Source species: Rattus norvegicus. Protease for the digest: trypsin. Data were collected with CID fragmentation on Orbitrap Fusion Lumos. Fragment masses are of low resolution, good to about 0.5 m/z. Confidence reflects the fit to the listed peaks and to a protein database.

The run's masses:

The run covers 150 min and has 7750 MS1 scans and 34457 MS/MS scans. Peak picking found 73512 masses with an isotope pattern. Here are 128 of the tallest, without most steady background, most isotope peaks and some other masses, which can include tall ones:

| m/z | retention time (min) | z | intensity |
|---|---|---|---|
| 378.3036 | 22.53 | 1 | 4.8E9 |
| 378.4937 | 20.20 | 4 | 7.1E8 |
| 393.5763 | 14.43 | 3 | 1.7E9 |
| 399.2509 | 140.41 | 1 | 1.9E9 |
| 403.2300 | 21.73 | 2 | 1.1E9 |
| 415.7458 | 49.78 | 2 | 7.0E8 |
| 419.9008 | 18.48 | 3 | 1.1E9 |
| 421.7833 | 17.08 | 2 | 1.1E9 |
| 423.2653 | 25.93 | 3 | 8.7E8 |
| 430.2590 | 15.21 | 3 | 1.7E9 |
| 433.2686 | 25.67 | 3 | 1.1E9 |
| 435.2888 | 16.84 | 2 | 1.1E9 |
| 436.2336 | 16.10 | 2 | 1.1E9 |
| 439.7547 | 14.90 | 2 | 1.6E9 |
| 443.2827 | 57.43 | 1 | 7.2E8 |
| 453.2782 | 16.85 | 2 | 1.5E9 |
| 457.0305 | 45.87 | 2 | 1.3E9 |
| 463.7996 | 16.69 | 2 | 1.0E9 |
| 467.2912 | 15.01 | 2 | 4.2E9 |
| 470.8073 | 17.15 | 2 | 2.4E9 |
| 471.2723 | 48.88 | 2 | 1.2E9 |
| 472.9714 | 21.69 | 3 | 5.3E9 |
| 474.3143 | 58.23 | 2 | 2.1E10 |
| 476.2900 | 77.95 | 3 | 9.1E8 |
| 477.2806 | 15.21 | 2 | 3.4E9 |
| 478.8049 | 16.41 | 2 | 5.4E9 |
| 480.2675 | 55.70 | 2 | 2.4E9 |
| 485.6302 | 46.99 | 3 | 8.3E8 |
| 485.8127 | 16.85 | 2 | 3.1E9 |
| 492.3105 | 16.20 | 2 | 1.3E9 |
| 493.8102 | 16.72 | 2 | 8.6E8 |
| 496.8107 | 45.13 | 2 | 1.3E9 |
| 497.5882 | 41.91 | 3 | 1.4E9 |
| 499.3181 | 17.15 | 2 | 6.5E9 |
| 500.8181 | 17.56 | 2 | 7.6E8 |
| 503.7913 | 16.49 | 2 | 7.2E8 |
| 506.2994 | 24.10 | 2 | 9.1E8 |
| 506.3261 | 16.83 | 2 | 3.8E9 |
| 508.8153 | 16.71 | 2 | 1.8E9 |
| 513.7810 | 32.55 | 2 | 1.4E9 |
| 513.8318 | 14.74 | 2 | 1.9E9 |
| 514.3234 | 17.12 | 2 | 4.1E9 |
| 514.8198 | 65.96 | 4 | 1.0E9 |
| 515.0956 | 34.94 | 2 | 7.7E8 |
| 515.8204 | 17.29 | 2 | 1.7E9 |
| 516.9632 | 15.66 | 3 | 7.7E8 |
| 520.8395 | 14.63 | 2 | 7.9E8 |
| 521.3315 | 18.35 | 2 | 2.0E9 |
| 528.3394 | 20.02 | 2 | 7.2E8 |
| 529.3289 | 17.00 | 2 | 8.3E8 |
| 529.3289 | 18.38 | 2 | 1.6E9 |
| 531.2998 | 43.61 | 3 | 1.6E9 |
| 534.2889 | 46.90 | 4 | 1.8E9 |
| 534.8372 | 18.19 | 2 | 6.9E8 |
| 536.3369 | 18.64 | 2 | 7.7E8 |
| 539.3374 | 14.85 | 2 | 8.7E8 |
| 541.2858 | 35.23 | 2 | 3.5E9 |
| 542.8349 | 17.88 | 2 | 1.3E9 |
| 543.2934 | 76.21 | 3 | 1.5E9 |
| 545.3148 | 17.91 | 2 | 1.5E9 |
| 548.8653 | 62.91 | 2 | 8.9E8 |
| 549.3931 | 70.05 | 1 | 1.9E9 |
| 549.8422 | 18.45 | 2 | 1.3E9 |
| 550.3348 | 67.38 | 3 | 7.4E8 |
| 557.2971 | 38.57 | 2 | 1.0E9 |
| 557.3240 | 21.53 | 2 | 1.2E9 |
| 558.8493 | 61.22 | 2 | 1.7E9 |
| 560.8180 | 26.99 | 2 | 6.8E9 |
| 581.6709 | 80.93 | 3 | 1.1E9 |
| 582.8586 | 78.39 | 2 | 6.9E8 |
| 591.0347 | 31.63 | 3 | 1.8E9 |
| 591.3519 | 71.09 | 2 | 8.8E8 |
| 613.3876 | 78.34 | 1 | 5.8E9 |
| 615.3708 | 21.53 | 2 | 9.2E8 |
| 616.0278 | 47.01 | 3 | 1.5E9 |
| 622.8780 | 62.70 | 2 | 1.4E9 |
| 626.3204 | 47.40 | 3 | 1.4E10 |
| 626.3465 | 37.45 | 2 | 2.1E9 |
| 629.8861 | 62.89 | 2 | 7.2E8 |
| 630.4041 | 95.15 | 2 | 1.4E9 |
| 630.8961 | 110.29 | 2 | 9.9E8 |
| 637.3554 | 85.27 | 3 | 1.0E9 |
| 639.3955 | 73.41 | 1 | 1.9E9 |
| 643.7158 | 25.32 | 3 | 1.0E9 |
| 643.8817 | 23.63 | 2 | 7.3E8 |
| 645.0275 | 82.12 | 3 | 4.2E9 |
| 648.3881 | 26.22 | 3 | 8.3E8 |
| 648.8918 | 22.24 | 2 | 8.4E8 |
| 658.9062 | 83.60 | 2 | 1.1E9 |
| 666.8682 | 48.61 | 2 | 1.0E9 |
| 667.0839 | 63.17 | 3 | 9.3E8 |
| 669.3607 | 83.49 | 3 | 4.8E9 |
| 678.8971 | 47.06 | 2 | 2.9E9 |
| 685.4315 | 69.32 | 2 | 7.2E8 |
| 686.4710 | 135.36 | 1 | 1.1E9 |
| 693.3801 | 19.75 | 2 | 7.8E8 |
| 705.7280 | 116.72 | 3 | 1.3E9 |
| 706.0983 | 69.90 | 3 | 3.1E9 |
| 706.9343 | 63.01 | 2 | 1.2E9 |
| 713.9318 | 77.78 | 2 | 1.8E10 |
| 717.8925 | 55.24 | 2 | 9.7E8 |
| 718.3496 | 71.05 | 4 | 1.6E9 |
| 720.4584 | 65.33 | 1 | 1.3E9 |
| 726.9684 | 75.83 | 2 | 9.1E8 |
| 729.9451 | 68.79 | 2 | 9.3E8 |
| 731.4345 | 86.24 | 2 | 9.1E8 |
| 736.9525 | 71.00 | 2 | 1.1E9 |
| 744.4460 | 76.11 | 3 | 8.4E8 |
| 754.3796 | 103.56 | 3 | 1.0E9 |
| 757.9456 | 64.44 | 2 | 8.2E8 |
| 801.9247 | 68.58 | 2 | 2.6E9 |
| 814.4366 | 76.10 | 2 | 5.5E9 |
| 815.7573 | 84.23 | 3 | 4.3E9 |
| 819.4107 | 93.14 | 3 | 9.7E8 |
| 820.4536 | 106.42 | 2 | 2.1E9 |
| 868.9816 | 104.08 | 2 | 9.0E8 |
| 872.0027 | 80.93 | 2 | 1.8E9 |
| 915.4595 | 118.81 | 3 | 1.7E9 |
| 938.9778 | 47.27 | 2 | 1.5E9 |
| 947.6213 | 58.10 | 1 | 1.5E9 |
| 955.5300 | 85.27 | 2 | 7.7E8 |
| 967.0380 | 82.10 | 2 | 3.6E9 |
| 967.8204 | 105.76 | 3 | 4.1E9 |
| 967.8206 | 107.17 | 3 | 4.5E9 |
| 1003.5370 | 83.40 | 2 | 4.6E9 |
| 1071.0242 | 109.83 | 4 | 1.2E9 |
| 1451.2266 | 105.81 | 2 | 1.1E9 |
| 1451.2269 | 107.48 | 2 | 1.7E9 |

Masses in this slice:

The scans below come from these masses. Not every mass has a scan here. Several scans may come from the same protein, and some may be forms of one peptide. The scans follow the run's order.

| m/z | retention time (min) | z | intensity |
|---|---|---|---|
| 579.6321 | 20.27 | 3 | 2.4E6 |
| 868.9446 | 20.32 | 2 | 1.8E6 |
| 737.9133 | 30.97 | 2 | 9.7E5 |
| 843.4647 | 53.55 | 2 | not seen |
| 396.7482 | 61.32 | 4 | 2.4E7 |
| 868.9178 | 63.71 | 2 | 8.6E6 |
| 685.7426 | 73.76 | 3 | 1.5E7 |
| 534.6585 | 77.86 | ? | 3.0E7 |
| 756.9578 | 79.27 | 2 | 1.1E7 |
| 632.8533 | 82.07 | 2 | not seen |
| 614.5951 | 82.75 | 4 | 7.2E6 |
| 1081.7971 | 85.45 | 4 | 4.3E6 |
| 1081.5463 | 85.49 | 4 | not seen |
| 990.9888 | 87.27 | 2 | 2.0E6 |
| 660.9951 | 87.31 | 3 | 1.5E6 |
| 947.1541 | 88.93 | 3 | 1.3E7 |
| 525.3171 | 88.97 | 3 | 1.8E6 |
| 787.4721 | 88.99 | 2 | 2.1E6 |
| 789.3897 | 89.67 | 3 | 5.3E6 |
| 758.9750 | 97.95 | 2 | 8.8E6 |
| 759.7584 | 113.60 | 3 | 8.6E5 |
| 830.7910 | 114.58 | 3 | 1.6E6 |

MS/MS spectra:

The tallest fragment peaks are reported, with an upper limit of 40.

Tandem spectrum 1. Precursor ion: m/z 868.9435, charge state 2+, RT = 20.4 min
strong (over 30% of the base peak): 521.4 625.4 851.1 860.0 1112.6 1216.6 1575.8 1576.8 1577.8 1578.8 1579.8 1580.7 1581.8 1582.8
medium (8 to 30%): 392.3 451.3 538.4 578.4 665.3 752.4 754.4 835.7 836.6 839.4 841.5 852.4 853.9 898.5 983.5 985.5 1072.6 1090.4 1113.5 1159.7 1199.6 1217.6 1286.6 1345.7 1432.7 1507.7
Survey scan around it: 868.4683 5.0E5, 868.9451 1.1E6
ID: (+304.21)-SEGSSSGSESSK(+304.21) [99%]
Source protein: Methylenetetrahydrofolate reductase (Mthfr, A6IU41)
Peak assignments: 392.3 = b1; 451.3 = y1; 521.4 = b2; 538.4 = y2; 578.4 = b3; 625.4 = y3; 665.3 = b4; 752.4 = b5; 754.4 = y4; 839.4 = b6; 841.5 = y5; 860.0 = p-H2O++; 898.5 = y6; 983.5 = b8; 985.5 = y7; 1072.6 = y8; 1112.6 = b9; 1113.5 = b9 isotope; 1159.7 = y9; 1199.6 = b10; 1216.6 = y10; 1217.6 = y10 isotope; 1286.6 = b11; 1345.7 = y11

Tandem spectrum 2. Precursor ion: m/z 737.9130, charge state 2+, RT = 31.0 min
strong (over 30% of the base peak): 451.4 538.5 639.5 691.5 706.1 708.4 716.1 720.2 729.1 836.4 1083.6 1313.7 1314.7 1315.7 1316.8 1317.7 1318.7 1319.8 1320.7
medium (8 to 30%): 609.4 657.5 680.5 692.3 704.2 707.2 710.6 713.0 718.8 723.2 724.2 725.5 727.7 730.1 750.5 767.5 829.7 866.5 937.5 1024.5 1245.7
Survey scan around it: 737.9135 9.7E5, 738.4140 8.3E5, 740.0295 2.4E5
ID: (+304.21)-SGC(+57.02)VQTSK(+304.21) [99%]
Source protein: Inactive rhomboid protein 1 (Rhbdf1, Q499S9)
Peak assignments: 451.4 = y1; 538.5 = y2; 609.4 = b3; 639.5 = y3; 708.4 = b4; 729.1 = p-H2O++; 750.5 = y4-NH3; 767.5 = y4; 836.4 = b5; 866.5 = y5; 937.5 = b6; 1024.5 = b7; 1083.6 = y7

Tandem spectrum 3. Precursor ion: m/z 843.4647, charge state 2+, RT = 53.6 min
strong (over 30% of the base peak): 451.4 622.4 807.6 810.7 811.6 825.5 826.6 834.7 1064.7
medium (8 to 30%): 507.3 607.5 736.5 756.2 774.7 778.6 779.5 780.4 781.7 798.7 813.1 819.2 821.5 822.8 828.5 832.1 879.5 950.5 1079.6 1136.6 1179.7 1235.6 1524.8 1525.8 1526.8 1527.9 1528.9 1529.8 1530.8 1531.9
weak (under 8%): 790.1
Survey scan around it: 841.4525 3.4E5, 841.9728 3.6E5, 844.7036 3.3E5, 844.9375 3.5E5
ID: (+304.21)-SDDSAVAEGVK(+304.21) [99%]
Source protein: AT-rich interactive domain-containing protein 4A (Arid4a, A0A0G2K094)
Peak assignments: 451.4 = y1; 507.3 = b2; 607.5 = y3; 622.4 = b3; 736.5 = y4; 780.4 = b5; 807.6 = y5; 834.7 = p-H2O++; 879.5 = b6; 950.5 = b7; 1064.7 = y8; 1079.6 = b8; 1136.6 = b9; 1179.7 = y9; 1235.6 = b10

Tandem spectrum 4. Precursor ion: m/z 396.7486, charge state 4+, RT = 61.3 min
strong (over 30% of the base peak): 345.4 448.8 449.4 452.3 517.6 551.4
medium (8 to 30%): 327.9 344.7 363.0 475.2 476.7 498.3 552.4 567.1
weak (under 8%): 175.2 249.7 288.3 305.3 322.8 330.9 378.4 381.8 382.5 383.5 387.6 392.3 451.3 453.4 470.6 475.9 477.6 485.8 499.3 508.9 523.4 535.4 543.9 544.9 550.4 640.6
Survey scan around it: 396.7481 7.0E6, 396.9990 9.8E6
ID: (+304.21)-FVHIERPILR [99%]
Source protein: Aspartyl aminopeptidase (Dnpep, A6JW17)
Peak assignments: 175.2 = y1; 288.3 = y2; 327.9 = y5++; 344.7 = b3++; 345.4 = y8+++; 363.0 = b6+++; 448.8 = y7++; 452.3 = b1; 453.4 = b1 isotope; 498.3 = y4; 499.3 = y4 isotope; 517.6 = y8++; 523.4 = a2; 543.9 = b6++; 551.4 = b2; 552.4 = b2 isotope; 567.1 = y9++

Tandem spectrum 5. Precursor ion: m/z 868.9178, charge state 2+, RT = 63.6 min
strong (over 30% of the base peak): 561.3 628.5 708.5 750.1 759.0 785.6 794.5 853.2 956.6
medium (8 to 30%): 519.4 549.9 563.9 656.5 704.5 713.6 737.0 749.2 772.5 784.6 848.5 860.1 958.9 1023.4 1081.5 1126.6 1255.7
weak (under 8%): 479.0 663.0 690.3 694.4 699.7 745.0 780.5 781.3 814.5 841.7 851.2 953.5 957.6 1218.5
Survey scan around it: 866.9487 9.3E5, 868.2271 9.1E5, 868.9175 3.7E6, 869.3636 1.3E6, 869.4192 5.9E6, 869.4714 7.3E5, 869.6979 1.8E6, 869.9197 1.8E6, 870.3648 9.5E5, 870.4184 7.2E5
ID: (+304.21)-TLHQGDGLEC(+57.02)TAM [99%]
Source protein: Coatomer subunit epsilon (Cope, A6KA59)
Peak assignments: 479.0 = b6++; 519.4 = b2; 563.9 = b8++; 628.5 = a3; 656.5 = b3; 708.5 = b10++; 759.0 = b11++; 781.3 = y7; 784.6 = b4; 794.5 = b12++; 841.7 = b5; 860.1 = p-H2O++; 953.5 = y9; 956.6 = b6; 957.6 = b6 isotope; 1081.5 = y10; 1126.6 = b8; 1218.5 = y11; 1255.7 = b9

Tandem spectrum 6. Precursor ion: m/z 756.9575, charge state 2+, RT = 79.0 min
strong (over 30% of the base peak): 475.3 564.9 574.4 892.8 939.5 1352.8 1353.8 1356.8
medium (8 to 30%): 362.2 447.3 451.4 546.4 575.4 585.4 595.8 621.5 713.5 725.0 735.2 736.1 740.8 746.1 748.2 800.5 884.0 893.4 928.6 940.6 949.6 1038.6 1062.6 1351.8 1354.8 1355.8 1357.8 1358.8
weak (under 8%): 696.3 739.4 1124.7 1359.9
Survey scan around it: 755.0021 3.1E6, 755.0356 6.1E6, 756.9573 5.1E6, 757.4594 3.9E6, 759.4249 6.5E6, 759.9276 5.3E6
ID: (+304.21)-GLVPEQPVTLR [99%]
Source protein: Acyl-coenzyme A thioesterase 1 (Acot1, O88267)
Peak assignments: 362.2 = b1; 447.3 = a2; 475.3 = b2; 546.4 = a3; 574.4 = b3; 575.4 = b3 isotope; 585.4 = y5; 696.3 = y6-NH3; 713.5 = y6; 748.2 = p-H2O++; 800.5 = b5; 928.6 = b6; 939.5 = y8; 940.6 = y8 isotope; 1038.6 = y9; 1124.7 = b8

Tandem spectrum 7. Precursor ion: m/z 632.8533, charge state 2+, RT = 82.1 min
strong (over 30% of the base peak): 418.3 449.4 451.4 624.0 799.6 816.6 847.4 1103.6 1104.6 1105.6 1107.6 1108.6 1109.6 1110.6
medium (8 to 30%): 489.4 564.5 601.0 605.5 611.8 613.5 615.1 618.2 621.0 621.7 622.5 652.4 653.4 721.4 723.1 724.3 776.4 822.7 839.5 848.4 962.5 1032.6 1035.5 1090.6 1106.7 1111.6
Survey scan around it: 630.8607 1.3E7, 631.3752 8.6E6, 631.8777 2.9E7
ID: (+304.21)-LAYFYQR [99%]
Source protein: Signal recognition particle subunit SRP54 (Srp54, Q6AYB5)
Peak assignments: 418.3 = b1; 489.4 = b2; 613.5 = y4; 624.0 = p-H2O++; 652.4 = b3; 653.4 = b3 isotope; 776.4 = y5; 799.6 = b4; 847.4 = y6; 848.4 = y6 isotope; 962.5 = b5; 1090.6 = b6

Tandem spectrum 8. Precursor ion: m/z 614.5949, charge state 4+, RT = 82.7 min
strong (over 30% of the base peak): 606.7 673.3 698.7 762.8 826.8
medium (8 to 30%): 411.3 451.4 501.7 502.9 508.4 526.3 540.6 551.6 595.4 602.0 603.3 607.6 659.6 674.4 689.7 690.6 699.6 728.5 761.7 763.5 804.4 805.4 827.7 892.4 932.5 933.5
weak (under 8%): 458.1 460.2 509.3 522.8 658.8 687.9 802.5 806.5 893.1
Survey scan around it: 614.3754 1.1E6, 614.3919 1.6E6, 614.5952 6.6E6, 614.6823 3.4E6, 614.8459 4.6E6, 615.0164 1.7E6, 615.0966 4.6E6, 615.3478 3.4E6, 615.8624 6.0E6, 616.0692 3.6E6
ID: (+304.21)-VSGALIRPLPSQQMFDHVR [99%]
Source protein: Protein disulfide-isomerase TMX3 (Tmx3, M0R402)
Peak assignments: 411.3 = y3; 526.3 = y4; 606.7 = b9++; 673.3 = y5; 689.7 = b11-H2O++; 698.7 = b11++; 762.8 = b12++; 804.4 = y6; 826.8 = b13++; 932.5 = y7

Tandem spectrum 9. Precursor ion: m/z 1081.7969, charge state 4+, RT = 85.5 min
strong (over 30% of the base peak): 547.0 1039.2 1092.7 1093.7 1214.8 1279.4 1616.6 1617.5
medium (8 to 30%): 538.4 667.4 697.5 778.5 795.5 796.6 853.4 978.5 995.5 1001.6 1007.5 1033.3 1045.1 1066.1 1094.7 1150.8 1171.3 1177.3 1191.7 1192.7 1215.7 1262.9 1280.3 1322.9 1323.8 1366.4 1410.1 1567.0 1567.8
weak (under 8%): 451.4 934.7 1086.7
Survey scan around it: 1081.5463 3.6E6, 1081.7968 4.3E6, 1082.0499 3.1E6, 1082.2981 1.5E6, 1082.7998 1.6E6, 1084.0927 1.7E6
ID: (+304.21)-SEMENQEQIEESK(+304.21)EQESSSGGSLVPTVQESK(+304.21) isolated at M+1 [80%]
Source protein: Protein disulfide-isomerase TMX3 (Tmx3, M0R402), if the peptide is right
Peak assignments: 451.4 = y1; 538.4 = y2; 547.0 = y7++; 667.4 = y3; 697.5 = b9++; 778.5 = y4-NH3; 795.5 = y4; 796.6 = y4 isotope; 934.7 = y21+++; 978.5 = y6-NH3; 995.5 = y6 or a6; 1092.7 = y7; 1093.7 = y7 isotope; 1150.8 = b14++; 1191.7 = y8; 1192.7 = y8 isotope; 1214.8 = b15++; 1279.4 = b16++; 1322.9 = b17++; 1366.4 = b18++; 1410.1 = b19++; 1567.0 = b23++; 1616.6 = b24++

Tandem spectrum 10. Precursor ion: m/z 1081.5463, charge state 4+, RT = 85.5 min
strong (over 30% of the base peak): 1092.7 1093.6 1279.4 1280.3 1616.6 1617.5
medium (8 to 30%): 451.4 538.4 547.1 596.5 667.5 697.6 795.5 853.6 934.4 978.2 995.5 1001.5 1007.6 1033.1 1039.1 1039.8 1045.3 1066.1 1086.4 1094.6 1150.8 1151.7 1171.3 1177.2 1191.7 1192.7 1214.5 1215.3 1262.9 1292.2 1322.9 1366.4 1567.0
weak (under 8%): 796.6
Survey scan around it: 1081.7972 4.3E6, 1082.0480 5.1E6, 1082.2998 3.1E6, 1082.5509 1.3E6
ID: (+304.21)-SEMENQEQIEESK(+304.21)EQESSSGGSLVPTVQESK(+304.21) [99%]
Source protein: Protein disulfide-isomerase TMX3 (Tmx3, M0R402)
Peak assignments: 451.4 = y1; 538.4 = y2; 547.1 = y7++; 596.5 = y8++; 667.5 = y3; 697.6 = b9++; 795.5 = y4; 796.6 = y4 isotope; 995.5 = y6 or a6; 1086.4 = b13++; 1092.7 = y7; 1093.6 = y7 isotope; 1150.8 = b14++; 1191.7 = y8; 1192.7 = y8 isotope; 1214.5 = b15++; 1279.4 = b16++; 1322.9 = b17++; 1366.4 = b18++; 1567.0 = b23++; 1616.6 = b24++

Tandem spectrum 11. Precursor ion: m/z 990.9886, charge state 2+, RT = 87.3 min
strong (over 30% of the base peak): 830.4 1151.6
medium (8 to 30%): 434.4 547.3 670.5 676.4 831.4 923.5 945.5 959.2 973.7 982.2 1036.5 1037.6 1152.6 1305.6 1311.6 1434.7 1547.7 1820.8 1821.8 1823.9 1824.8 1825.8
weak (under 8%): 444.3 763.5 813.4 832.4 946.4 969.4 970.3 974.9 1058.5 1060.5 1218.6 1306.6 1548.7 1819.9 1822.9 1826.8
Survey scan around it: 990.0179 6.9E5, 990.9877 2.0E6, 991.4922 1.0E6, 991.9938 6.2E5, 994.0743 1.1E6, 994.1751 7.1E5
ID: (+304.21)-ELESC(+57.02)IDC(+57.02)PELVGR [99%]
Source protein: Guanine nucleotide exchange factor DBS (Mcf2l, Q63406)
Peak assignments: 434.4 = b1; 444.3 = y4; 547.3 = b2; 670.5 = y6; 676.4 = b3; 763.5 = b4; 813.4 = y7-NH3; 830.4 = y7; 831.4 = y7 isotope; 923.5 = b5; 945.5 = y8; 946.4 = y8 isotope; 982.2 = p-H2O++; 1036.5 = b6; 1058.5 = y9; 1151.6 = b7; 1152.6 = b7 isotope; 1218.6 = y10; 1305.6 = y11; 1306.6 = y11 isotope; 1311.6 = b8; 1434.7 = y12; 1547.7 = y13; 1548.7 = y13 isotope

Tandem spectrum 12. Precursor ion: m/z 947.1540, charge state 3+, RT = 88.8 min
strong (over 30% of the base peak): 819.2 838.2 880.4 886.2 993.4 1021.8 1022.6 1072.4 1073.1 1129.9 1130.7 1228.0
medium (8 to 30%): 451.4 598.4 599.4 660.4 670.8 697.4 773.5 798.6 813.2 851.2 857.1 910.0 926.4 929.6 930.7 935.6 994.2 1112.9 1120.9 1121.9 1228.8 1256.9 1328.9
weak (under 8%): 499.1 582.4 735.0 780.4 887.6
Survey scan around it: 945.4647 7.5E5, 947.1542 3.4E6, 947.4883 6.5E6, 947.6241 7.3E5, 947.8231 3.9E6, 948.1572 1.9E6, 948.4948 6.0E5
ID: LASGGPVDTGPEYQQEVDRELFK(+304.21) [90%]
Source protein: ATP synthase peripheral stalk subunit F6, mitochondrial (Atp5pf, P21571)
Peak assignments: 451.4 = y1; 499.1 = y5++; 582.4 = b7; 598.4 = y2; 599.4 = y2 isotope; 697.4 = b8; 780.4 = b9-H2O; 798.6 = b9 or y10++; 819.2 = y18+++; 838.2 = y19+++; 857.1 = y20+++; 880.4 = y11++; 886.2 = y21+++; 935.6 = y12-H2O++; 993.4 = y13++; 1021.8 = y14++; 1072.4 = y15++; 1121.9 = b21++; 1129.9 = y16++; 1228.0 = y18++

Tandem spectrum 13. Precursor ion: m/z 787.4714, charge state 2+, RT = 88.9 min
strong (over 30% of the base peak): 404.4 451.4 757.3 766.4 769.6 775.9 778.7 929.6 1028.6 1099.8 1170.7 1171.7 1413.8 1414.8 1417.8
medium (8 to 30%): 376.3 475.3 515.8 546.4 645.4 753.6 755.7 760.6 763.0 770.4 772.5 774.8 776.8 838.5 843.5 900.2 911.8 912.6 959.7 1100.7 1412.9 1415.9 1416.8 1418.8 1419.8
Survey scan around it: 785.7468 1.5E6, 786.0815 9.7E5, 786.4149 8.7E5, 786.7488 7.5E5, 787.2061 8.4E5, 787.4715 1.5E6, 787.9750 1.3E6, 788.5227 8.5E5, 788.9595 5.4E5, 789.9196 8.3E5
ID: (+304.21)-VAAVSNIAAAAVGR [90%]
Source protein: Pyridoxal-dependent decarboxylase domain-containing protein 1 (Pdxdc1, A0A1W2Q6L1)
Peak assignments: 376.3 = a1; 404.4 = b1; 475.3 = b2; 546.4 = b3; 645.4 = b4; 778.7 = p-H2O++; 912.6 = y10-NH3; 929.6 = y10; 959.7 = b7; 1028.6 = y11; 1099.8 = y12; 1100.7 = y12 isotope; 1170.7 = y13; 1171.7 = y13 isotope

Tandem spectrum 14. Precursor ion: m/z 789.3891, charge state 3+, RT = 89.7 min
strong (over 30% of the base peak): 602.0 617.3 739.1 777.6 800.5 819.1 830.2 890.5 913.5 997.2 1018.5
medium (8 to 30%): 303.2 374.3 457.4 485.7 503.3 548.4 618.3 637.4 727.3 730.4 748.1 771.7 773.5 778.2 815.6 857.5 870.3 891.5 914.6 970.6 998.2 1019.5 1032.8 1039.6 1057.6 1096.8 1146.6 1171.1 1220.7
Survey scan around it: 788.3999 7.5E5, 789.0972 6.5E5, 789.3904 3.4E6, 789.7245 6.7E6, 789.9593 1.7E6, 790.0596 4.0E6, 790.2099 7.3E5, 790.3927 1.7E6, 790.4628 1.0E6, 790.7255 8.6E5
ID: (+304.21)-NAFYIGSYQQC(+57.02)INEAQR [99%]
Source protein: Coatomer subunit epsilon (Cope, A6KA59)
Peak assignments: 303.2 = y2; 374.3 = y3; 457.4 = b5++; 503.3 = y4; 602.0 = b8-H2O++; 617.3 = y5; 618.3 = y5 isotope; 637.4 = b3; 727.3 = y12++; 730.4 = y6; 739.1 = b10++; 800.5 = b4; 819.1 = b11++; 890.5 = y7; 891.5 = y7 isotope; 913.5 = b5; 914.6 = b5 isotope; 970.6 = b6; 997.2 = b14++; 1018.5 = y8; 1019.5 = y8 isotope; 1032.8 = b15++; 1039.6 = b7-H2O; 1057.6 = b7; 1096.8 = b16++; 1146.6 = y9; 1220.7 = b8

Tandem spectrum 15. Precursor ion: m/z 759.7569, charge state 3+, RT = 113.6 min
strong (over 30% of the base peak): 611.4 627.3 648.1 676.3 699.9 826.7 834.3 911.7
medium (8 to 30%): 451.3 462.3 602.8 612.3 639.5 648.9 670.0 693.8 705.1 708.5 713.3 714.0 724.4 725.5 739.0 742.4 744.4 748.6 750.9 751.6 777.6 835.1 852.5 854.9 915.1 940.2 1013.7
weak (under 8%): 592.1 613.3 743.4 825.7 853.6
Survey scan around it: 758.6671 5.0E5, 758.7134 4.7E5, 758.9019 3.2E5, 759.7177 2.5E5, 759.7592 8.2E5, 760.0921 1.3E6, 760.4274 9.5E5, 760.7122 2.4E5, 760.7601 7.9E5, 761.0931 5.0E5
ID: (+304.21)-YTISNALNLMQIC(+57.02)K(+304.21) [90%]
Source protein: Ribonuclease P/MRP subunit p30 (Rpp30, A0A8I6AG83)
Peak assignments: 451.3 = y1; 611.4 = y2; 612.3 = y2 isotope; 648.1 = b9++; 724.4 = y3; 725.5 = y3 isotope; 777.6 = b11++; 834.3 = b12++; 852.5 = y4; 854.9 = y12++

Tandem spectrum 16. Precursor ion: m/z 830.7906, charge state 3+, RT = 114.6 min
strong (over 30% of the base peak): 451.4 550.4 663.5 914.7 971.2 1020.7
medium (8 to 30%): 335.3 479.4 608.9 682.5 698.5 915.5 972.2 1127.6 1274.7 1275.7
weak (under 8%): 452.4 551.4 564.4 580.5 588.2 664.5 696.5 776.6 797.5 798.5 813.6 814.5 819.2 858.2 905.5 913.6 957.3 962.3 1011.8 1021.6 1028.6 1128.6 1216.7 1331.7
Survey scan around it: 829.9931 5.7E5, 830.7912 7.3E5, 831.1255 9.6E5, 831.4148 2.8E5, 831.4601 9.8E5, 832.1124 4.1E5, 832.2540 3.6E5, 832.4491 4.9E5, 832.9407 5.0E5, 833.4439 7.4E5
ID: (+304.21)-LYN(+0.98)TC(+57.02)AVFGPDGNLLVK(+304.21) [95%]
Source protein: Omega-amidase NIT2 (Nit2, Q497B0)
Peak assignments: 451.4 = y1; 452.4 = y1 isotope; 479.4 = b5++; 550.4 = y2; 551.4 = y2 isotope; 580.5 = y8++; 608.9 = y9++; 663.5 = y3; 664.5 = y3 isotope; 682.5 = y10++; 696.5 = b3; 776.6 = y4; 797.5 = b4; 858.2 = b13++; 905.5 = b14-H2O++; 914.7 = b14++; 971.2 = b15++; 1020.7 = b16++; 1127.6 = b7; 1128.6 = b7 isotope; 1216.7 = y9; 1274.7 = b8; 1275.7 = b8 isotope; 1331.7 = b9

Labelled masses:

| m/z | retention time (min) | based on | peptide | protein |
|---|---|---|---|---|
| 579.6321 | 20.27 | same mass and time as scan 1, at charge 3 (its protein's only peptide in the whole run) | (+304.21)-SEGSSSGSESSK(+304.21) | Mthfr (rests on one peptide) |
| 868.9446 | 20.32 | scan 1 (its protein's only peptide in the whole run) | (+304.21)-SEGSSSGSESSK(+304.21) | Mthfr (rests on one peptide) |
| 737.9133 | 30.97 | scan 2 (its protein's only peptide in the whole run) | (+304.21)-SGC(+57.02)VQTSK(+304.21) | Rhbdf1 (rests on one peptide) |
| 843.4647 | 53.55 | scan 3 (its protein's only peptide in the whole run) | (+304.21)-SDDSAVAEGVK(+304.21) | Arid4a (rests on one peptide) |
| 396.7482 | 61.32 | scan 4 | (+304.21)-FVHIERPILR | Dnpep |
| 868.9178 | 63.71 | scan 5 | (+304.21)-TLHQGDGLEC(+57.02)TAM | Cope |
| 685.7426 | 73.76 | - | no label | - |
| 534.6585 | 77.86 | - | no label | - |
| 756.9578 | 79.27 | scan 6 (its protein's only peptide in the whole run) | (+304.21)-GLVPEQPVTLR | Acot1 (rests on one peptide) |
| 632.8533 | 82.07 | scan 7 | (+304.21)-LAYFYQR | Srp54 |
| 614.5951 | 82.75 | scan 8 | (+304.21)-VSGALIRPLPSQQMFDHVR | Tmx3 |
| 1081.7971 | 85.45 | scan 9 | (+304.21)-SEMENQEQIEESK(+304.21)EQESSSGGSLVPTVQESK(+304.21) isolated at M+1 (uncertain) | Tmx3, if the peptide is right |
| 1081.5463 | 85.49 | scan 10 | (+304.21)-SEMENQEQIEESK(+304.21)EQESSSGGSLVPTVQESK(+304.21) | Tmx3 |
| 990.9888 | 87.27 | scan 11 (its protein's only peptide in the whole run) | (+304.21)-ELESC(+57.02)IDC(+57.02)PELVGR | Mcf2l (rests on one peptide) |
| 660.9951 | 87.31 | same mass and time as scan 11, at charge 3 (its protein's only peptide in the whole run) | (+304.21)-ELESC(+57.02)IDC(+57.02)PELVGR | Mcf2l (rests on one peptide) |
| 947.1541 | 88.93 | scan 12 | LASGGPVDTGPEYQQEVDRELFK(+304.21) | Atp5pf |
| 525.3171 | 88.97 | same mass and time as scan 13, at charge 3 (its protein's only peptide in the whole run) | (+304.21)-VAAVSNIAAAAVGR | Pdxdc1 (rests on one peptide) |
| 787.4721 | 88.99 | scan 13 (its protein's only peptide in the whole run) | (+304.21)-VAAVSNIAAAAVGR | Pdxdc1 (rests on one peptide) |
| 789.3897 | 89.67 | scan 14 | (+304.21)-NAFYIGSYQQC(+57.02)INEAQR | Cope |
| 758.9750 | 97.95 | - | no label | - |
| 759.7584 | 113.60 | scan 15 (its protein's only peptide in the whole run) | (+304.21)-YTISNALNLMQIC(+57.02)K(+304.21) | Rpp30 (rests on one peptide) |
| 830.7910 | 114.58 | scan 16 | (+304.21)-LYN(+0.98)TC(+57.02)AVFGPDGNLLVK(+304.21) | Nit2 |

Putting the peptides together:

- Scans 5 and 14: 2 peptides of Coatomer subunit epsilon (Cope, A6KA59). These scans cover residues 24-40 and 139-151 of its 340 residues.
- Scans 8 and 10: 2 peptides of Protein disulfide-isomerase TMX3 (Tmx3, M0R402). These scans cover residues 146-164 and 432-462 of its 470 residues. Scan 9 may belong here too.